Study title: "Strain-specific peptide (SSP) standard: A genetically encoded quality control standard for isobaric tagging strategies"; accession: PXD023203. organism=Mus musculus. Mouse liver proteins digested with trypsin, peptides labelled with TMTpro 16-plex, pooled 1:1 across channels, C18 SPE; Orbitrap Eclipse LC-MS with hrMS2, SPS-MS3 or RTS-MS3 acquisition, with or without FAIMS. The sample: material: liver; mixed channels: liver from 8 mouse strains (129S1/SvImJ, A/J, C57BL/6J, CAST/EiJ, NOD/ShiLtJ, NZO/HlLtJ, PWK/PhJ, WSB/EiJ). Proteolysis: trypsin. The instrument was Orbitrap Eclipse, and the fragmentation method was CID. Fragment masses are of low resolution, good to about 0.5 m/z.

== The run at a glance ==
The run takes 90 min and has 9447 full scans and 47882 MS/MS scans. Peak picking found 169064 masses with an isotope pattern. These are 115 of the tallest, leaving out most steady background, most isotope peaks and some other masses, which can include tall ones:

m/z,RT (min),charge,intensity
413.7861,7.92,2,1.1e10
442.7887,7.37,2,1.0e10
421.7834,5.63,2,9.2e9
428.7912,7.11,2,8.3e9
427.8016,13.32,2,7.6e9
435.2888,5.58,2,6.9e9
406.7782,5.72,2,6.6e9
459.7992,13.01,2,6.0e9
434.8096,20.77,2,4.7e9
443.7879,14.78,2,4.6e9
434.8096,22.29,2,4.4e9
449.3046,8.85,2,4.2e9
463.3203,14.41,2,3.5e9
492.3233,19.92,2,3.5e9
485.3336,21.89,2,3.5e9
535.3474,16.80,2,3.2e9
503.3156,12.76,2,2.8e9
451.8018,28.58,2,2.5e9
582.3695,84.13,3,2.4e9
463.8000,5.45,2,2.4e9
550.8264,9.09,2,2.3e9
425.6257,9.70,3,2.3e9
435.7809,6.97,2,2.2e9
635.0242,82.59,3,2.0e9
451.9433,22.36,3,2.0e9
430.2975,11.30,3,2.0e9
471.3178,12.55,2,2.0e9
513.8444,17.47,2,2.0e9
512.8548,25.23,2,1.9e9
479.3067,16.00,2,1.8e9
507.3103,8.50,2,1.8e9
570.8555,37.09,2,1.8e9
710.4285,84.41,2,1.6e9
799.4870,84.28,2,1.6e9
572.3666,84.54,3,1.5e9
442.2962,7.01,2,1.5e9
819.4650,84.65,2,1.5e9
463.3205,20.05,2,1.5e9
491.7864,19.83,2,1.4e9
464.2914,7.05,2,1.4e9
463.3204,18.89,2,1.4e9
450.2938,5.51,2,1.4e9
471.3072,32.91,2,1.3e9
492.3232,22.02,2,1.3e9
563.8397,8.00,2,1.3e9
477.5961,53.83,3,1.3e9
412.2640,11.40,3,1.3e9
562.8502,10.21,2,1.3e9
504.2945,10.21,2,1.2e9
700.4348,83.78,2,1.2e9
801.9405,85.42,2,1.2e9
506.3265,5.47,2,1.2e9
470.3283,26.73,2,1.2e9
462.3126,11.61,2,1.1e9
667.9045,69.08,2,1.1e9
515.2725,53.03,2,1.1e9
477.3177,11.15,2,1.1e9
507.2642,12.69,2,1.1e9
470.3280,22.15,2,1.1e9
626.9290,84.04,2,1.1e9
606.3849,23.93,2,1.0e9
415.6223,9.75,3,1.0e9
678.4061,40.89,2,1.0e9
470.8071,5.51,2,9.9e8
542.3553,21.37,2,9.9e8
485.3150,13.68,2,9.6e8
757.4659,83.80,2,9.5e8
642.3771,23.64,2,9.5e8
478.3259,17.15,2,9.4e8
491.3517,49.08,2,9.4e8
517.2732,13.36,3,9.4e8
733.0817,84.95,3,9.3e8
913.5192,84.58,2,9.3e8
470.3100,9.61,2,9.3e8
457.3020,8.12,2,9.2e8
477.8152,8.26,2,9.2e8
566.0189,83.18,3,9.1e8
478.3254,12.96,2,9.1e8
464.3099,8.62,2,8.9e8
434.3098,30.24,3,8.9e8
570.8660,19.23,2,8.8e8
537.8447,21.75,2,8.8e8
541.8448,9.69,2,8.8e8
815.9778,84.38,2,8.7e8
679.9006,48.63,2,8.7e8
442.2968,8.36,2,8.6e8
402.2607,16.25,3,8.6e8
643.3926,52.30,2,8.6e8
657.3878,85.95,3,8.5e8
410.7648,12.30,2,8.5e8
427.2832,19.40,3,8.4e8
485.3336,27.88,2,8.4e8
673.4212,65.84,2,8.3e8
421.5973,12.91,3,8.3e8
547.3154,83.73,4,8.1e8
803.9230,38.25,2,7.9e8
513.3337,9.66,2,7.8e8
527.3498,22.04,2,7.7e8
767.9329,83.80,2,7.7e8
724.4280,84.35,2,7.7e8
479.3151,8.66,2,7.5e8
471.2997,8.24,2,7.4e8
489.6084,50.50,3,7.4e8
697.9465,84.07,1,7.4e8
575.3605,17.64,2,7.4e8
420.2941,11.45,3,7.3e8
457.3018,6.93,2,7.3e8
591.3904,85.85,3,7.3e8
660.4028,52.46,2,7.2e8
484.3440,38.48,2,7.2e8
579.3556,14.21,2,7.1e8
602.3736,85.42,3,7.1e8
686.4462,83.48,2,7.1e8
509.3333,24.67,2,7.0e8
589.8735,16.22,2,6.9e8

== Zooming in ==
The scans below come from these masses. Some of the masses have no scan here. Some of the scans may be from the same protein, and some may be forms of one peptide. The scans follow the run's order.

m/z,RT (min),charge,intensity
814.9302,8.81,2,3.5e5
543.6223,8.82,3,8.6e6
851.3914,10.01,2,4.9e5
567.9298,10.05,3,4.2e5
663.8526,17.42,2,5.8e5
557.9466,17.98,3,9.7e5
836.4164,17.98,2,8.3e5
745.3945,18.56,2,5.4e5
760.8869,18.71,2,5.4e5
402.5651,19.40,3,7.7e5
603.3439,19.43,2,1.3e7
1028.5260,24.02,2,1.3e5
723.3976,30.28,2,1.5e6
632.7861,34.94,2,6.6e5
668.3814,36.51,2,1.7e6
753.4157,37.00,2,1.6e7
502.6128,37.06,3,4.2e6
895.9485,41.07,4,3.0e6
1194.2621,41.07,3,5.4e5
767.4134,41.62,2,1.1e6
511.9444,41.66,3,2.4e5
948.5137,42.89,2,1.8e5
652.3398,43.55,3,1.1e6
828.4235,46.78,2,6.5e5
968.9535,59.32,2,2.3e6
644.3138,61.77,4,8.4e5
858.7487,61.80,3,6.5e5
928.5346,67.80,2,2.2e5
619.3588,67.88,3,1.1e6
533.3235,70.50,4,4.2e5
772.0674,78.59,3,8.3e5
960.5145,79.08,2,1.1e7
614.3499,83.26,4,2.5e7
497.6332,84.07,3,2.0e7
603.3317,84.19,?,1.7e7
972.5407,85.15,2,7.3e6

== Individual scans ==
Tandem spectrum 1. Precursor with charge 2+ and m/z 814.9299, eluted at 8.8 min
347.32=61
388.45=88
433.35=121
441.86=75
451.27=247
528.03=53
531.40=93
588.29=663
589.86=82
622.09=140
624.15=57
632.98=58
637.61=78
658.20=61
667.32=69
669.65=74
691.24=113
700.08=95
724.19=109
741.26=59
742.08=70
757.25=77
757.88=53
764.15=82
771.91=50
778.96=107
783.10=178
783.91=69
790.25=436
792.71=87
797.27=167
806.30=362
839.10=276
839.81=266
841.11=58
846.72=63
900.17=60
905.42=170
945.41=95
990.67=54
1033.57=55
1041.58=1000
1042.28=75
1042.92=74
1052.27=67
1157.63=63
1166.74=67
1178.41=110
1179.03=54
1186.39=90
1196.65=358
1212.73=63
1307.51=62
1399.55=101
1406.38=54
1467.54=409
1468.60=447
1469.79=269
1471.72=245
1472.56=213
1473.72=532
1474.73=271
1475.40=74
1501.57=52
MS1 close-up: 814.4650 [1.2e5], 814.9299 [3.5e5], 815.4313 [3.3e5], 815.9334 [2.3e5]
Peak labels:
  433.35 b1 or y1-H2O
  451.27 y1
  588.29 y2
  589.86 b7++ or y7-H2O++
  724.19 b3
  790.25 y4
  806.30 precursor-H2O++
  905.42 y5
  1033.57 y6
  1041.58 b6
  1178.41 b7
  1196.65 y7
Ranked matches: {"[TMTpro]-QYQDSDHK[TMTpro]": 0.99}

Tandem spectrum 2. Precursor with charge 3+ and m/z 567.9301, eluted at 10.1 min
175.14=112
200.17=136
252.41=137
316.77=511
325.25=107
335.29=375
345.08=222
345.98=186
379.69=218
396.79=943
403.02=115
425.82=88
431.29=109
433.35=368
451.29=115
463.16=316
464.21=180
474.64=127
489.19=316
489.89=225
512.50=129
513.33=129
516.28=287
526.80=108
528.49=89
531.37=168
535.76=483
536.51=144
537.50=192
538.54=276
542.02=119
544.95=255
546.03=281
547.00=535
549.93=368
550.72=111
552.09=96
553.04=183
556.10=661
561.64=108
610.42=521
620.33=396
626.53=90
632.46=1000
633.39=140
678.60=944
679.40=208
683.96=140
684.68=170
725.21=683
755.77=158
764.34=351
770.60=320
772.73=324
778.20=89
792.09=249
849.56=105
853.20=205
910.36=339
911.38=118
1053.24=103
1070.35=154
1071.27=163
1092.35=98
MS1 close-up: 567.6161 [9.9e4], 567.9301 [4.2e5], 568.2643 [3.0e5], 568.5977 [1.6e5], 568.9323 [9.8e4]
Peak labels:
  175.14 y1
  335.29 y2
  433.35 b1
  463.16 y3
  489.19 b6++
  535.76 y8++
  547.00 b7++
  610.42 y4
  620.33 b8++
  632.46 b3
  633.39 b3 isotope
  684.68 b9++
  725.21 y5
  764.34 b10++
  849.56 b5
  853.20 y6
  910.36 y7
  911.38 y7 isotope
  1070.35 y8
  1092.35 b7
Ranked matches: {"[TMTpro]-QAQC[Carbamidomethyl]GQDFQC[Carbamidomethyl]R": 0.99}

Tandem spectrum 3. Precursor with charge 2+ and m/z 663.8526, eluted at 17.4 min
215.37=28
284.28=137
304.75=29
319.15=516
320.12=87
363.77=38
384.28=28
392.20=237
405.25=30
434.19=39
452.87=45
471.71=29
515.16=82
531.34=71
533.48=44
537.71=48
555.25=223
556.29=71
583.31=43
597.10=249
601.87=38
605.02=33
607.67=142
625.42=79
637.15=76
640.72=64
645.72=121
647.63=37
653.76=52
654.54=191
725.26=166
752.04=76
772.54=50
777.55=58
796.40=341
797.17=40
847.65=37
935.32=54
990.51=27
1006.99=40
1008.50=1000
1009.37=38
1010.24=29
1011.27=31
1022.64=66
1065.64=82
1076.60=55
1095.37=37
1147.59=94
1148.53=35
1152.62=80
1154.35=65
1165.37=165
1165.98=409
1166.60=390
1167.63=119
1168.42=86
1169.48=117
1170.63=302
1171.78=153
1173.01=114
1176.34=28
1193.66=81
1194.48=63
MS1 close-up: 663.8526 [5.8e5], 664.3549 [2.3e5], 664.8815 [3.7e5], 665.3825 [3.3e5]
Peak labels:
  319.15 y3
  392.20 b1
  434.19 y4
  531.34 y5
  555.25 b2
  556.29 b2 isotope
  725.26 b4
  796.40 b5
  990.51 b7-H2O
  1008.50 b7
  1009.37 b7 isotope
  1065.64 b8
  1152.62 b9
Ranked matches: {"[TMTpro]-SYVAAPDGSR": 0.99}

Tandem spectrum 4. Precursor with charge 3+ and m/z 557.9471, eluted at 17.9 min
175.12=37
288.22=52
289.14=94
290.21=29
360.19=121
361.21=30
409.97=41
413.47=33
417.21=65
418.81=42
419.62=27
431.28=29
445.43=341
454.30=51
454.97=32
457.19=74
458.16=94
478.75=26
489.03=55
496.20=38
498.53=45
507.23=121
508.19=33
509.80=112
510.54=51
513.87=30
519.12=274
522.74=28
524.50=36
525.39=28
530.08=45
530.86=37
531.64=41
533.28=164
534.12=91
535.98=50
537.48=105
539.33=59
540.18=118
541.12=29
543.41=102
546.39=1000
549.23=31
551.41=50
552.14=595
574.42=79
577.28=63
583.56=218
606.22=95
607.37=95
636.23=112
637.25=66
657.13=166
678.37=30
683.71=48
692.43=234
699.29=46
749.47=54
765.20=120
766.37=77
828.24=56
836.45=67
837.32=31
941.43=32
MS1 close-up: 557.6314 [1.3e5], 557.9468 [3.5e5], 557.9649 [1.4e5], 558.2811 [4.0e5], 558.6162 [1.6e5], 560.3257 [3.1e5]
Peak labels:
  175.12 y1
  289.14 y2
  360.19 y3
  361.21 y3 isotope
  431.28 b2-H2O
  445.43 b7-H2O++
  454.30 b7++
  507.23 y4
  508.19 y4 isotope
  509.80 b8-H2O++
  519.12 b8++
  552.14 precursor-H2O+++
  577.28 b3
  583.56 b9++
  636.23 y5
  657.13 b10++
  678.37 b4
  692.43 b11++
  749.47 b12++
  765.20 y6
  766.37 y6 isotope
Ranked matches: {"[TMTpro]-GSQTGTAEEFANR": 0.99}

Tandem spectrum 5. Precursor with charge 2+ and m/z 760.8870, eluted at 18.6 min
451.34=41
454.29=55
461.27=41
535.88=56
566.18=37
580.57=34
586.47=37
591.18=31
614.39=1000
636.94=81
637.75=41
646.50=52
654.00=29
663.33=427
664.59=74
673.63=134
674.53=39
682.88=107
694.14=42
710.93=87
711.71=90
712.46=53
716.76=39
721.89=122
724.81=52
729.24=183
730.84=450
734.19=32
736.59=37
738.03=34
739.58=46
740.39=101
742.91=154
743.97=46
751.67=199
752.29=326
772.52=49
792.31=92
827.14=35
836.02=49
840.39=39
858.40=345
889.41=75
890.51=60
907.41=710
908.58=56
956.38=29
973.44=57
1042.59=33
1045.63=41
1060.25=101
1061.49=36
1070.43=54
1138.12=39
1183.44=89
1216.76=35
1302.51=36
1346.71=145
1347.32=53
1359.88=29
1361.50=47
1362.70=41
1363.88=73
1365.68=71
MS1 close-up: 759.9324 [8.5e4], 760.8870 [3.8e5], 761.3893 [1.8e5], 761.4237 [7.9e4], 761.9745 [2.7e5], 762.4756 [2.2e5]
Peak labels:
  451.34 y3
  461.27 b1
  614.39 y4
  646.50 b3-NH3
  663.33 b3
  729.24 y5
  752.29 precursor-H2O++
  792.31 b4
  840.39 y6-H2O
  858.40 y6
  889.41 b5-H2O
  907.41 b5
  908.58 b5 isotope
  956.38 y7-NH3
  973.44 y7
  1060.25 y8
  1070.43 b6
  1183.44 b7
  1346.71 b8
Ranked matches: {"[TMTpro]-RSDEDYLYR": 0.99}

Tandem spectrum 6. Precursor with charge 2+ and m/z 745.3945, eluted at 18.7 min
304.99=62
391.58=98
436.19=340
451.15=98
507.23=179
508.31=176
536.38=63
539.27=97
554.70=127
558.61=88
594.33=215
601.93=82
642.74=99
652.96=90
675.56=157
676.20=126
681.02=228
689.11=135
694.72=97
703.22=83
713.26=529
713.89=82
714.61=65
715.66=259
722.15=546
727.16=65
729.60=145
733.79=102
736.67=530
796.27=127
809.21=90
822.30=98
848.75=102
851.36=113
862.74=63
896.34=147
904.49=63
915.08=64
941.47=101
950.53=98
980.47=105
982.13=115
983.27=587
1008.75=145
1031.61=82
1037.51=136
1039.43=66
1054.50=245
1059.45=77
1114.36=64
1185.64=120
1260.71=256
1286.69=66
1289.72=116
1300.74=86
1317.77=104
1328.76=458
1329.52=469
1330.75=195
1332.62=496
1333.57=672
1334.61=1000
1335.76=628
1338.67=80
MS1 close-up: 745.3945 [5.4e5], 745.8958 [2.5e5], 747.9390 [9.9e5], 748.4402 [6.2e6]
Peak labels:
  436.19 b1
  451.15 y1
  507.23 b2
  508.31 y2
  594.33 b3
  736.67 precursor-H2O++
  796.27 b5
  896.34 y6
  983.27 y7
  1039.43 b8
  1054.50 y8
Ranked matches: {"[TMTpro]-MASSS[Formyl]GEGK[TMTpro]": 0.85}

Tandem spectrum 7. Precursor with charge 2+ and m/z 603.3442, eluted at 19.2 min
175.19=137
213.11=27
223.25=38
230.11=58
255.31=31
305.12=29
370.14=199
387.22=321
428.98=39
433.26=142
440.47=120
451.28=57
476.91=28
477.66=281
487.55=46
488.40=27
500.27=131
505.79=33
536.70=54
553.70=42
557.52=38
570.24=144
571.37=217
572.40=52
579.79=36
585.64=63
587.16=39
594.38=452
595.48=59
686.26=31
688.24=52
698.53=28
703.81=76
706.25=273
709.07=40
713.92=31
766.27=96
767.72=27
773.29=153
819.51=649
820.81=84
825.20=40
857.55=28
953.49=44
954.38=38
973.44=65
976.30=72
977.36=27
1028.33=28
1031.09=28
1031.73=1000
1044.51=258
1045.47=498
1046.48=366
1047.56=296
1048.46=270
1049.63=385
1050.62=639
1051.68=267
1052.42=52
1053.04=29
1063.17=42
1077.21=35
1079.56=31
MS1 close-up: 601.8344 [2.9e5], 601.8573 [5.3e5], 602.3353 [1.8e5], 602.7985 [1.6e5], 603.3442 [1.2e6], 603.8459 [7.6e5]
Peak labels:
  175.19 y1
  370.14 y3-NH3
  387.22 y3
  433.26 b1
  500.27 y4
  594.38 precursor-H2O++
  773.29 y7
  819.51 b5
  1031.73 b7
Ranked matches: {"[TMTpro]-QSSVIPDR": 0.95}

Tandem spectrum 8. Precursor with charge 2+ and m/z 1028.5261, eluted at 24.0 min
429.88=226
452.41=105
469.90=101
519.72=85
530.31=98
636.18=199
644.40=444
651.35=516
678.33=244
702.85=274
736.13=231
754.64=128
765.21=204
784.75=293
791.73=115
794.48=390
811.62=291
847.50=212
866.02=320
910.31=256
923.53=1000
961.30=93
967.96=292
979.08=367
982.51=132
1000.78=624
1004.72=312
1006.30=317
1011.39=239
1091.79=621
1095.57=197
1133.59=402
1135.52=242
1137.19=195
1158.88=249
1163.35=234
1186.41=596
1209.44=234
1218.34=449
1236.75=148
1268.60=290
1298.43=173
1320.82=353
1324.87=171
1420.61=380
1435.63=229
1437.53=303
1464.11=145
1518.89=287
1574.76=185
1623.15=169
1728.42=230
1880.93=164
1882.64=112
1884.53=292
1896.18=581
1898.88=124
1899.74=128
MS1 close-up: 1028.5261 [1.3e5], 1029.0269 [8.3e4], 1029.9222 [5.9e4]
Peak labels:
  519.72 y7++
  636.18 y3
  765.21 y4
  847.50 b5
  923.53 y6
  961.30 b6
  1095.57 y8
  1133.59 b8
  1209.44 y9
  1420.61 b11
  1435.63 y11-NH3
Ranked matches: {"[TMTpro]-EGLQDNGDGTENAK[TMTpro]": 0.99}

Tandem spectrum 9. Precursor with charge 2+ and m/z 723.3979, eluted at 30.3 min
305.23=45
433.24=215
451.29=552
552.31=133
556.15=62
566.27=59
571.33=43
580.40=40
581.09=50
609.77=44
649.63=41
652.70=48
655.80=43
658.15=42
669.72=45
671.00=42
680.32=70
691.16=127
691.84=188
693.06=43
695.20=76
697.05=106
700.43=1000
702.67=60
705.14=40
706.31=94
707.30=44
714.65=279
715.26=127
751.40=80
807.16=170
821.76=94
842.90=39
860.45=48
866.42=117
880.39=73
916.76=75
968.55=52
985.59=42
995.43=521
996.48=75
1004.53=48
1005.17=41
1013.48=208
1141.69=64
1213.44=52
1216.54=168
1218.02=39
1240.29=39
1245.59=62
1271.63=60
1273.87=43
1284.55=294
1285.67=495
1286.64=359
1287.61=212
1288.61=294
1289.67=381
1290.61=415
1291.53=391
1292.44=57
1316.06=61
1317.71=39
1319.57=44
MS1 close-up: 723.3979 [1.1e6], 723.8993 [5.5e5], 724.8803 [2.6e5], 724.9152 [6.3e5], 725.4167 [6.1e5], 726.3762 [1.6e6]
Peak labels:
  433.24 b1
  451.29 y1
  552.31 a2
  566.27 y2
  580.40 b2
  680.32 y3
  695.20 b3
  714.65 precursor-H2O++
  715.26 precursor-NH3++
  751.40 y4
  866.42 y5
  880.39 b5
  995.43 b6
  1013.48 y6
Ranked matches: {"[TMTpro]-QFS[Formyl]ANDK[TMTpro]": 0.90}

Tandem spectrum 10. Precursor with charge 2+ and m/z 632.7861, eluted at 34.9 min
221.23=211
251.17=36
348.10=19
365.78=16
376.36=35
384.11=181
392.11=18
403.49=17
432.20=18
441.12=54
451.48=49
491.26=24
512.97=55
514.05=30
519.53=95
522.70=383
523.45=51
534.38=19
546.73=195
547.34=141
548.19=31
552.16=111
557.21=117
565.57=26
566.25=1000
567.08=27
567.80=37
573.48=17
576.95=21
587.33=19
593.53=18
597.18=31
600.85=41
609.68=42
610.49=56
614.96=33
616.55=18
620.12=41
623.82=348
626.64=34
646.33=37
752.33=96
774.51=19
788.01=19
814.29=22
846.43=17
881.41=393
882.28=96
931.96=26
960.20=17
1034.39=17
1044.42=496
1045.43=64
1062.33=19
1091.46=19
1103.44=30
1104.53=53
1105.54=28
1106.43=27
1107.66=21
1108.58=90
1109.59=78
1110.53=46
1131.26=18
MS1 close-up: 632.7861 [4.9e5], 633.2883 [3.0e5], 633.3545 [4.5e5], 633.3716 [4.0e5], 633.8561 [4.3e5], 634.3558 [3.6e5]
Peak labels:
  221.23 y2
  384.11 y3
  491.26 b2
  623.82 precursor-H2O++
  752.33 b4
  881.41 b5
  882.28 b5 isotope
  1044.42 b6
  1045.43 b6 isotope
Ranked matches: {"[TMTpro]-ADNFEYSD": 0.99}

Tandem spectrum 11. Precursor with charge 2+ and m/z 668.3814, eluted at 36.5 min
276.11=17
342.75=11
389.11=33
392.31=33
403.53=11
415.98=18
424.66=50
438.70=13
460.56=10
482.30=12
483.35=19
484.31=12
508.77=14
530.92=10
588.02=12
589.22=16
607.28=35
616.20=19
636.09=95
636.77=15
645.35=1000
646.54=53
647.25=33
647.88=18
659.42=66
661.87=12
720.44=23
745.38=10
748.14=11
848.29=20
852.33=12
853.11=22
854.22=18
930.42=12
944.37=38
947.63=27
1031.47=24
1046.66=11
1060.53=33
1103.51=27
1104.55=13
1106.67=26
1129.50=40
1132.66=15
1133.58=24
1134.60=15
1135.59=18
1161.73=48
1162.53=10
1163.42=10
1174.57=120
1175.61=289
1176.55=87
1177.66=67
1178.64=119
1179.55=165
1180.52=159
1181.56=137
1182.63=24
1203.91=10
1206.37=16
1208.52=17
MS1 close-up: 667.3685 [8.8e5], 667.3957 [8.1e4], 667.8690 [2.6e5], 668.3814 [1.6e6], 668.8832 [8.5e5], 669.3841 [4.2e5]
Peak labels:
  389.11 y3
  392.31 b1
  607.28 b3
  659.42 precursor-H2O++
  720.44 b4
  944.37 y9
  947.63 b7
  1133.58 a9
  1161.73 b9
Ranked matches: {"[TMTpro]-SSQIGAVVS[Formyl]R": 0.40}

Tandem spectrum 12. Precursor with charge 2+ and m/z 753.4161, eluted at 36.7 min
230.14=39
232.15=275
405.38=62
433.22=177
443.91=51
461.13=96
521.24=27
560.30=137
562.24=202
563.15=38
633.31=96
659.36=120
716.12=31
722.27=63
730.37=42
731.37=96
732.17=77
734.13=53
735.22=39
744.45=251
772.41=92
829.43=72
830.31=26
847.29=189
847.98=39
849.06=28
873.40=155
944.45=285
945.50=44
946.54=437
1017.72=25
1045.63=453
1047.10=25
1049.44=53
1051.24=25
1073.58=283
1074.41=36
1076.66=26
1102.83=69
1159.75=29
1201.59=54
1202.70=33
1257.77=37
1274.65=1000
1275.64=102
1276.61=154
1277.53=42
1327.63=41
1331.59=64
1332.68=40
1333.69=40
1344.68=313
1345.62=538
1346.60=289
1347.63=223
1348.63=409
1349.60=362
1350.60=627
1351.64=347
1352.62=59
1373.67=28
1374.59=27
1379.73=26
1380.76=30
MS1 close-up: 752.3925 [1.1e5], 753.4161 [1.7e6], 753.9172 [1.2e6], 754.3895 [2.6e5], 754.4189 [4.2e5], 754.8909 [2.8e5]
Peak labels:
  232.15 y2
  405.38 a1
  433.22 b1
  461.13 y5
  560.30 y6
  562.24 b2
  563.15 b2 isotope
  633.31 b3
  659.36 y7
  744.45 precursor-H2O++
  772.41 y8
  829.43 b5-H2O
  830.31 b5-H2O isotope
  847.29 b5
  873.40 y9
  944.45 y10
  945.50 y10 isotope
  946.54 b6
  1045.63 b7
  1073.58 y11
  1074.41 y11 isotope
  1159.75 b9
  1257.77 b10-NH3
  1274.65 b10
  1275.64 b10 isotope
  1331.59 b11
  1332.68 b11 isotope
Ranked matches: {"[TMTpro]-QEATLVVGGDGR": 0.99}

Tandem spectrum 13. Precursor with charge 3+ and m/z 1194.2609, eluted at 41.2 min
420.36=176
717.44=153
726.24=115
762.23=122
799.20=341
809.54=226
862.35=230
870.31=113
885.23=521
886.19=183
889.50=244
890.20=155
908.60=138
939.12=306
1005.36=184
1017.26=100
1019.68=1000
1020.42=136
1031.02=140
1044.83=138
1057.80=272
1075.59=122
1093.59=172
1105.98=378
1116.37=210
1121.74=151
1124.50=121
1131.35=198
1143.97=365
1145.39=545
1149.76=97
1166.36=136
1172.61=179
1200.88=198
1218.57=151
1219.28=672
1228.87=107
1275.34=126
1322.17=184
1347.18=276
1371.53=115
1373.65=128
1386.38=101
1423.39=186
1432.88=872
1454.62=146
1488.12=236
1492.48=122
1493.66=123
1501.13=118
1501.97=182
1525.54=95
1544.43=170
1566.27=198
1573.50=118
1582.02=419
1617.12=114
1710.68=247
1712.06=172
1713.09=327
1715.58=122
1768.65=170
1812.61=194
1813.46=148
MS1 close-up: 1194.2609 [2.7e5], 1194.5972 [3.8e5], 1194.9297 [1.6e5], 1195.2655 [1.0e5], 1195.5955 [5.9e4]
Peak labels:
  420.36 b1
  717.44 b4
  799.20 y8++
  809.54 y4
  885.23 y10++
  889.50 b6
  1017.26 b8
  1019.68 y13++
  1105.98 y15++
  1145.39 b9
  1218.57 y17++
  1322.17 b21++
  1347.18 y20++
  1371.53 b11
  1432.88 y22++
  1501.13 b24++
  1712.06 y9
  1812.61 b16
  1813.46 b16 isotope
Ranked matches: {"[TMTpro]-DPAEGN[Deamidated]GAQPEATPGDGDK[TMTpro]PEETQEK[TMTpro]": 0.90}

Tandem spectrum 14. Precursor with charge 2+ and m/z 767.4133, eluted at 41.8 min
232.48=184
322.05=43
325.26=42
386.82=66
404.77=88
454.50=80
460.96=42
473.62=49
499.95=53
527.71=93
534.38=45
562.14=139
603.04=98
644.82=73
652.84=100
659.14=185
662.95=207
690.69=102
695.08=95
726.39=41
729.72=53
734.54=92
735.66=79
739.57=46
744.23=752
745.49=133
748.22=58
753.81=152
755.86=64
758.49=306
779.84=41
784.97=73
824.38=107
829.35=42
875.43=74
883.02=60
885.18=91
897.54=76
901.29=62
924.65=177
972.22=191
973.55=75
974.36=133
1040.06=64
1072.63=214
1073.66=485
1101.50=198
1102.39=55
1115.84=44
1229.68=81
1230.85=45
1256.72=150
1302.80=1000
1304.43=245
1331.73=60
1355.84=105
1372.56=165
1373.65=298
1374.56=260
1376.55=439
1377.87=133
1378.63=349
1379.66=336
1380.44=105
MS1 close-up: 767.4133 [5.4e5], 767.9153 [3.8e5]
Compared with scan 12, this peptide measures about 27.99 Da heavier. Recurring here: that scan's b2, y5 and y7. Moved by the same mass: that scan's b5 to 875.43, b6 to 974.36, b7 to 1073.66, b10 to 1302.80, y9 to 901.29.
Peak labels:
  460.96 y5
  534.38 a2
  562.14 b2
  659.14 y7
  744.23 b4-H2O
  758.49 precursor-H2O++
  875.43 b5
  901.29 y9
  972.22 y10
  974.36 b6
  1073.66 b7
  1101.50 y11
  1102.39 y11 isotope
  1302.80 b10
  1331.73 a11
Ranked matches: {"[TMTpro]-QEAT[Formyl]LVVGGDGR": 0.90}

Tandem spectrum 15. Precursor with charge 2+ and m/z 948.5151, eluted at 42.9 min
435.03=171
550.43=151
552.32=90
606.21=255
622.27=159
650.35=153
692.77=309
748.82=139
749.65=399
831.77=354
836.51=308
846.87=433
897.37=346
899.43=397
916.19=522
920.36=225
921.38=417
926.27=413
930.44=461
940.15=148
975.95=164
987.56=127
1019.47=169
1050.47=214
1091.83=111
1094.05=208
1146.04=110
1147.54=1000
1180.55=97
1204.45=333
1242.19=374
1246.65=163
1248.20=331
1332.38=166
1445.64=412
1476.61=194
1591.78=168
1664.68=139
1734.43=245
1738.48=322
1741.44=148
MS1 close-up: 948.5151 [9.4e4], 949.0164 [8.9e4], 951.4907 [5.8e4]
Peak labels:
  622.27 a3
  650.35 b3
  921.38 y5
  1050.47 y6
  1147.54 y7
  1204.45 b8
  1246.65 y8
  1332.38 b9
  1445.64 b10
  1476.61 y10
Ranked matches: {"[TMTpro]-DETVPENDQIK[TMTpro]": 0.99}

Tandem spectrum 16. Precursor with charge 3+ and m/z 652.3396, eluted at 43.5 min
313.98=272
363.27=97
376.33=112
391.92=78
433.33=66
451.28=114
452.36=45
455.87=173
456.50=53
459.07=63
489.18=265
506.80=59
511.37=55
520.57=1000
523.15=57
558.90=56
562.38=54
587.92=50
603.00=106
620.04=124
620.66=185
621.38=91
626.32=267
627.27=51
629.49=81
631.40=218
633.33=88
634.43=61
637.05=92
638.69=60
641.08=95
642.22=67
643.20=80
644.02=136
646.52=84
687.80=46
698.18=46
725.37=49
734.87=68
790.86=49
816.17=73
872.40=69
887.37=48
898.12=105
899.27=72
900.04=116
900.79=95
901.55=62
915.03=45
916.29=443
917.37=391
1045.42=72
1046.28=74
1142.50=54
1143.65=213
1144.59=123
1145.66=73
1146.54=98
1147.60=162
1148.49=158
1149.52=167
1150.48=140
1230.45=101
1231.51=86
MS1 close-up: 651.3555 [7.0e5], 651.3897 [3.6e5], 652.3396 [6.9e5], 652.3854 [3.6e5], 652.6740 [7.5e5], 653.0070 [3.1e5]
Peak labels:
  313.98 b3++
  363.27 b4++
  376.33 b1 or y3
  391.92 b5++
  455.87 b6++
  489.18 b2
  520.57 b7++
  523.15 y8++
  562.38 y4
  626.32 b3
  627.27 b3 isotope
  633.33 b9++
  646.52 precursor-H2O+++
  725.37 b4
  916.29 y7
  1045.42 y8
  1230.45 y10
  1231.51 y10 isotope
Ranked matches: {"[TMTpro]-AIHVGQEPEQWNSR": 0.99}

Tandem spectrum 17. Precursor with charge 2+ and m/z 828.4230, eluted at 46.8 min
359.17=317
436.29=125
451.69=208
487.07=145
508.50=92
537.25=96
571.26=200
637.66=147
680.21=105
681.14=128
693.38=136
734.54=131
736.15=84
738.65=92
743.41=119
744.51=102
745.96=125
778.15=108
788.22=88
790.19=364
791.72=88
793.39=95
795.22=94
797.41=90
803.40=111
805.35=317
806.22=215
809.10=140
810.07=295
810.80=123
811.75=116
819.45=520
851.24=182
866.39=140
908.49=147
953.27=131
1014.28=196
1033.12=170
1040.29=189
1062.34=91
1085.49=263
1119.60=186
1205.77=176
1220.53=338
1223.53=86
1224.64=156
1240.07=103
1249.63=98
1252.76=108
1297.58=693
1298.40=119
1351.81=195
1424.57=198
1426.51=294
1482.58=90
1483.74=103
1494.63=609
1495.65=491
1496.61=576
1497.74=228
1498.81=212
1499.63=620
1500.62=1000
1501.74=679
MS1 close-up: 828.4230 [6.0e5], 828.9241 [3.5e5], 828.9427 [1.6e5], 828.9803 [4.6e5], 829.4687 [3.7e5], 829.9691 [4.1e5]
Peak labels:
  359.17 y3
  436.29 b1
  537.25 b2
  571.26 y5
  805.35 y7
  819.45 precursor-H2O++
  1062.34 y10
  1085.49 b8
  1119.60 y11
  1220.53 y12
  1297.58 b10
  1298.40 b10 isotope
Ranked matches: {"[TMTpro]-MTGSGIYAPDSPR": 0.99}

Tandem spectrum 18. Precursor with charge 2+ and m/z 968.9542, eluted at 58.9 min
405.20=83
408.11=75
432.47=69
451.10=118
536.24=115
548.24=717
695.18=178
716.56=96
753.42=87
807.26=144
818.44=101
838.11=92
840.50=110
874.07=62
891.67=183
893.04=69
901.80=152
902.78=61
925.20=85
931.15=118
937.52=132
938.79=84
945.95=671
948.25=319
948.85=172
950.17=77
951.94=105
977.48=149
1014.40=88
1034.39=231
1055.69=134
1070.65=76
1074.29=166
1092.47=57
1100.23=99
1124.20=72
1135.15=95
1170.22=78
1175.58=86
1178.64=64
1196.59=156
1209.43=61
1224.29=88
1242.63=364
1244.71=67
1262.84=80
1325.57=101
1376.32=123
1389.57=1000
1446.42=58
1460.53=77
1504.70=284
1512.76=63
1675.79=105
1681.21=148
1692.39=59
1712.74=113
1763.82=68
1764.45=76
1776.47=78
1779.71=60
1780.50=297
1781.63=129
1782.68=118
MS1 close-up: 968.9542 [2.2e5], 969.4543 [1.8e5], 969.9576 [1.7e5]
Peak labels:
  405.20 a1
  408.11 y3-NH3
  548.24 b2
  695.18 b3 or y12++
  977.48 b6
  1092.47 b7
  1242.63 y11
  1389.57 y12
  1504.70 y13
  1512.76 b11
  1675.79 b12
Ranked matches: {"[TMTpro]-QDFPGQS[Formyl]SGFEYSR": 0.80, "[TMTpro]-QDFPGQSS[Formyl]GFEYSR": 0.05}
The fragments leave the site open.

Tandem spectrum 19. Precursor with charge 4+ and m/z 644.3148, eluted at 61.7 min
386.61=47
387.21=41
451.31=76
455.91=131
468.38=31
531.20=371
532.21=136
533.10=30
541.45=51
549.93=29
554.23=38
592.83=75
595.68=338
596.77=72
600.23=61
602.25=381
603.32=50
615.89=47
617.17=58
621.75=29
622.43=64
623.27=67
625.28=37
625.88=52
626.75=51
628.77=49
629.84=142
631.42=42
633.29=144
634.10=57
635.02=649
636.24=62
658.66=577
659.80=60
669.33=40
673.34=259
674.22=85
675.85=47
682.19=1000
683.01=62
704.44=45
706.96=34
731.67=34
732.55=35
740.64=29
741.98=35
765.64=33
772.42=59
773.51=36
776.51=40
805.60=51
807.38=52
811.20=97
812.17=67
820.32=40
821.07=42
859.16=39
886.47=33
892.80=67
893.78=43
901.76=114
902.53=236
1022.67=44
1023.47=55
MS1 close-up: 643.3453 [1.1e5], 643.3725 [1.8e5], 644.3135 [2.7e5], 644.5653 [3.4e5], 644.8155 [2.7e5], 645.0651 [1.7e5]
Peak labels:
  531.20 y5
  532.21 y5 isotope
  602.25 y6
  603.32 y6 isotope
  633.29 b3-NH3
  634.10 b3-NH3 isotope
  635.02 b14+++
  658.66 b15+++
  673.34 y7
  674.22 y7 isotope
  682.19 b16+++
  772.42 y8
  773.51 y8 isotope
  811.20 y15-H2O++ or b12-H2O++
  901.76 b13++
Ranked matches: {"[TMTpro]-AHHDLGYFYGSSYVAAPDGSR": 0.99}

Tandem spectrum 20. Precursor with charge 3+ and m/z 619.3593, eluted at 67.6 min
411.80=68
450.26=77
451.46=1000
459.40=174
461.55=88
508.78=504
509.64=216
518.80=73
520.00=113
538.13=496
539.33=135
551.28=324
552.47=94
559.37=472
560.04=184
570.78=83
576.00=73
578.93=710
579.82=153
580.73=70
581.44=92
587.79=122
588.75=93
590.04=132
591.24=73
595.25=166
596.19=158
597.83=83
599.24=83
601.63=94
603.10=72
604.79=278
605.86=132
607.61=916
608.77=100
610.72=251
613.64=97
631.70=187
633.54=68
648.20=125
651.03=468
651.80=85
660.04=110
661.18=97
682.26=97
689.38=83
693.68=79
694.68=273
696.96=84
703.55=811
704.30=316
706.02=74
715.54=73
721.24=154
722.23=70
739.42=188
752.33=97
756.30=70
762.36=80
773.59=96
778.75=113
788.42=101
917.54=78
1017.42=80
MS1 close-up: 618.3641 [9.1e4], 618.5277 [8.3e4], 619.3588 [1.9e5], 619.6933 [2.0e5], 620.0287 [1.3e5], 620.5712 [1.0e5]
Peak labels:
  411.80 y6-H2O++
  450.26 b6-H2O++
  451.46 y1
  459.40 b6++
  508.78 b7++
  538.13 y2
  559.37 b8++
  578.93 b9-H2O++
  587.79 b9++
  595.25 y3
  613.64 precursor-H2O+++
  651.03 b11-H2O++
  660.04 b11++
  682.26 y4
  703.55 b12++
  739.42 y5
  788.42 b5
  917.54 b6
Ranked matches: {"[TMTpro]-SPVSIEVTGSGSK[TMTpro]": 0.99}

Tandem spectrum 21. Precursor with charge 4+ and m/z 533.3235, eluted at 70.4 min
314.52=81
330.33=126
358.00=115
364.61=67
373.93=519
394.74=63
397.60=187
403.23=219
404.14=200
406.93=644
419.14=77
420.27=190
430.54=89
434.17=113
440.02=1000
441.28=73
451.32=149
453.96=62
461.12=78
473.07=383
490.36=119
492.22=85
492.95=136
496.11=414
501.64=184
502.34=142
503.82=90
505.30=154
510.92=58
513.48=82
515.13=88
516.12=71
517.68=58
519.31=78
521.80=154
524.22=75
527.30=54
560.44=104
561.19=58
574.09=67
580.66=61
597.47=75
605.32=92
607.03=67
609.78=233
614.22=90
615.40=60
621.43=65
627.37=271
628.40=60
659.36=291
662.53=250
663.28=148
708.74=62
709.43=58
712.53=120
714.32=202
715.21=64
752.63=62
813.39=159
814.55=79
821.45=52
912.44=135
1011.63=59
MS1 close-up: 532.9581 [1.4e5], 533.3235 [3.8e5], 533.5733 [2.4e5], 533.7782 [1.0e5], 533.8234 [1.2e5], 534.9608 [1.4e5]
Peak labels:
  358.00 y6++
  406.93 y7++
  440.02 b6+++
  473.07 b7+++
  560.44 b4++
  609.78 b5++ or b11+++
  627.37 y5
  628.40 y5 isotope
  659.36 b6++
  714.32 y6
  715.21 y6 isotope
  752.63 b8++
  813.39 y7
  814.55 y7 isotope
  912.44 y8
  1011.63 y9
Ranked matches: {"[TMTpro]-K[TMTpro]HNMVVVSPILER": 0.98}

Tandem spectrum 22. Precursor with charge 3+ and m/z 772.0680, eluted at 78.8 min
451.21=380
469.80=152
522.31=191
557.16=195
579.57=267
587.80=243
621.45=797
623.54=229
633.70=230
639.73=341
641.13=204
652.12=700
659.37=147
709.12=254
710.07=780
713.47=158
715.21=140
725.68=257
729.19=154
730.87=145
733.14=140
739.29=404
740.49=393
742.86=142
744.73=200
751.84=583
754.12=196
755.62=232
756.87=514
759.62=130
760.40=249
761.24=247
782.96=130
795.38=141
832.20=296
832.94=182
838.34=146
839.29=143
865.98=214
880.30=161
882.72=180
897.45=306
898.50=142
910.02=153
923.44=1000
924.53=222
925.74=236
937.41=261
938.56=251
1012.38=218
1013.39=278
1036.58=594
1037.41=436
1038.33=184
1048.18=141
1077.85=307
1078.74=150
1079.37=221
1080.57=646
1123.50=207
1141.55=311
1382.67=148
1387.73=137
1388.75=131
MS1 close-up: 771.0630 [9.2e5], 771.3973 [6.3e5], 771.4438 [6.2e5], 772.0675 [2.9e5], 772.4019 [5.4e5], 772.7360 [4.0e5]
Peak labels:
  451.21 y1
  522.31 y2
  587.80 b7++
  639.73 y8++
  652.12 b8++
  739.29 y10++
  795.38 y11++
  838.34 b4
  897.45 y5
  898.50 y5 isotope
  923.44 b13-H2O++
  937.41 b5
  1012.38 y6
  1036.58 b6
  1037.41 b6 isotope
  1141.55 y7
Ranked matches: {"[TMTpro]-QYELVVHEDMDT[Formyl]AK[TMTpro]": 0.80}

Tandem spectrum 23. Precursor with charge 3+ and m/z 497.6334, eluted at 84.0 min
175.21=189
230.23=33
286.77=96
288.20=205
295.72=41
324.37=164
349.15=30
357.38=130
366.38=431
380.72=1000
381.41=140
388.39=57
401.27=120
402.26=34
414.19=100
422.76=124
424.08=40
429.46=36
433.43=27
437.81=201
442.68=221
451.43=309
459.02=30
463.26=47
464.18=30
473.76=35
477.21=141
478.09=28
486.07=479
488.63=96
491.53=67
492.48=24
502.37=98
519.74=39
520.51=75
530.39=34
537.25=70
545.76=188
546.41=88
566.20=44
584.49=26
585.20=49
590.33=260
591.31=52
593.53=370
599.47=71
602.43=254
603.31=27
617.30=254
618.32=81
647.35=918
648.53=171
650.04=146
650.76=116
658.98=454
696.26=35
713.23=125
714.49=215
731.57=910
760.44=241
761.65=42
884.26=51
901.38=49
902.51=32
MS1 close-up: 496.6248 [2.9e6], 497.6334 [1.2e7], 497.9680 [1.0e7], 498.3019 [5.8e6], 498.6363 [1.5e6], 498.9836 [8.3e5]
Peak labels:
  175.21 y1
  288.20 y2
  357.38 y6-H2O++
  366.38 y6++
  380.72 b5++
  401.27 y3
  402.26 y3 isotope
  422.76 y7++
  437.81 b6++
  451.43 y8++
  477.21 b2
  478.09 b2 isotope
  502.37 y4
  545.76 b8++
  590.33 b3
  591.31 b3 isotope
  593.53 b9-H2O++
  602.43 b9++
  617.30 y5
  618.32 y5 isotope
  647.35 b4
  648.53 b4 isotope
  650.04 b10-H2O++
  658.98 b10++
  760.44 b5
  901.38 y8
  902.51 y8 isotope
Ranked matches: {"[TMTpro]-ATLGINDTLIR": 0.99}

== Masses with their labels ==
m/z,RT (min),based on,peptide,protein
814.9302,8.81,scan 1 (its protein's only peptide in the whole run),[TMTpro]-QYQDSDHK[TMTpro],Nat8b-ps (or a close relative) (rests on one peptide)
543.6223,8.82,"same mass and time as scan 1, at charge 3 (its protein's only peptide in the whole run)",[TMTpro]-QYQDSDHK[TMTpro],Nat8b-ps (or a close relative) (rests on one peptide)
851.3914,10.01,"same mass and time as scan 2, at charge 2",[TMTpro]-QAQC[Carbamidomethyl]GQDFQC[Carbamidomethyl]R,C8a
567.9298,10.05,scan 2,[TMTpro]-QAQC[Carbamidomethyl]GQDFQC[Carbamidomethyl]R,C8a
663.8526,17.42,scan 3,[TMTpro]-SYVAAPDGSR,Upb1
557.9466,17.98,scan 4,[TMTpro]-GSQTGTAEEFANR,Por
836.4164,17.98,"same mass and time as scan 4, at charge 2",[TMTpro]-GSQTGTAEEFANR,Por
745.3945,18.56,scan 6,[TMTpro]-MASSS[Formyl]GEGK[TMTpro],Por
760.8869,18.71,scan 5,[TMTpro]-RSDEDYLYR,Por
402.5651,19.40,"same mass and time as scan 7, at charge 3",[TMTpro]-QSSVIPDR,Pnpo
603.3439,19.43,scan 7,[TMTpro]-QSSVIPDR,Pnpo
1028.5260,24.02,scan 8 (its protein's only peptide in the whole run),[TMTpro]-EGLQDNGDGTENAK[TMTpro],Slco1a4 (or a close relative) (rests on one peptide)
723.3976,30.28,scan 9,[TMTpro]-QFS[Formyl]ANDK[TMTpro],Pgm1
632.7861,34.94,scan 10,[TMTpro]-ADNFEYSD,Pgm1
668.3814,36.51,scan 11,[TMTpro]-SSQIGAVVS[Formyl]R (only a guess),"Pnpo, if the peptide is right"
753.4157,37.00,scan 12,[TMTpro]-QEATLVVGGDGR,Pgm1
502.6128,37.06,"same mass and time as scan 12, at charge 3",[TMTpro]-QEATLVVGGDGR,Pgm1
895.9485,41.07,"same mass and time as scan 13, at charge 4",[TMTpro]-DPAEGN[Deamidated]GAQPEATPGDGDK[TMTpro]PEETQEK[TMTpro],Ganab
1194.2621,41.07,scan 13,[TMTpro]-DPAEGN[Deamidated]GAQPEATPGDGDK[TMTpro]PEETQEK[TMTpro],Ganab
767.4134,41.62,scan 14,[TMTpro]-QEAT[Formyl]LVVGGDGR,Pgm1
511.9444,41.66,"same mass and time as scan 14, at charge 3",[TMTpro]-QEAT[Formyl]LVVGGDGR,Pgm1
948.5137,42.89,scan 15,[TMTpro]-DETVPENDQIK[TMTpro],Akap1
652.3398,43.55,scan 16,[TMTpro]-AIHVGQEPEQWNSR,Cth
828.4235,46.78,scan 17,[TMTpro]-MTGSGIYAPDSPR,Vnn1
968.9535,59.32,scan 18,[TMTpro]-QDFPGQS[Formyl]SGFEYSR (site uncertain),Cth
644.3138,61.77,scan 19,[TMTpro]-AHHDLGYFYGSSYVAAPDGSR,Upb1
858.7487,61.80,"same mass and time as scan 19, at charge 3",[TMTpro]-AHHDLGYFYGSSYVAAPDGSR,Upb1
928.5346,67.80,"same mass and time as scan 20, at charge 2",[TMTpro]-SPVSIEVTGSGSK[TMTpro],C8a
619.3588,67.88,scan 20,[TMTpro]-SPVSIEVTGSGSK[TMTpro],C8a
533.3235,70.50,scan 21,[TMTpro]-K[TMTpro]HNMVVVSPILER,Upb1
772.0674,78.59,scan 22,[TMTpro]-QYELVVHEDMDT[Formyl]AK[TMTpro] (uncertain),"Por, if the peptide is right"
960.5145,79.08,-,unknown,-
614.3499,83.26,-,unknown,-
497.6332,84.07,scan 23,[TMTpro]-ATLGINDTLIR,Cth
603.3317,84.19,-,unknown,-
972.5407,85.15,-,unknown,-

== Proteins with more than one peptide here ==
- Scans 2 and 20: 2 peptides of Complement component C8 alpha chain (C8a, Q8K182). These scans cover residues 93-103 and 259-271 of its 587 residues.
- Scans 3, 19 and 21: 3 peptides of Beta-ureidopropionase (Upb1, Q8VC97). These scans cover residues 157-169 and 306-326 of its 393 residues.
- Scans 4, 5 and 6: 3 peptides of NADPH--cytochrome P450 reductase (Por, P37040). These scans cover residues 85-97, 405-413 and 568-576 of its 678 residues. Scan 22 may belong here too.
- Scans 9, 10, 12 and 14: 3 peptides of Phosphoglucomutase-1 (Pgm1, Q9D0F9). These scans cover residues 53-64, 458-464 and 471-478 of its 562 residues.
- Scans 16, 18 and 23: 3 peptides of Cystathionine gamma-lyase (Cth, Q8VCN5). These scans cover residues 21-34, 48-61 and 364-374 of its 398 residues.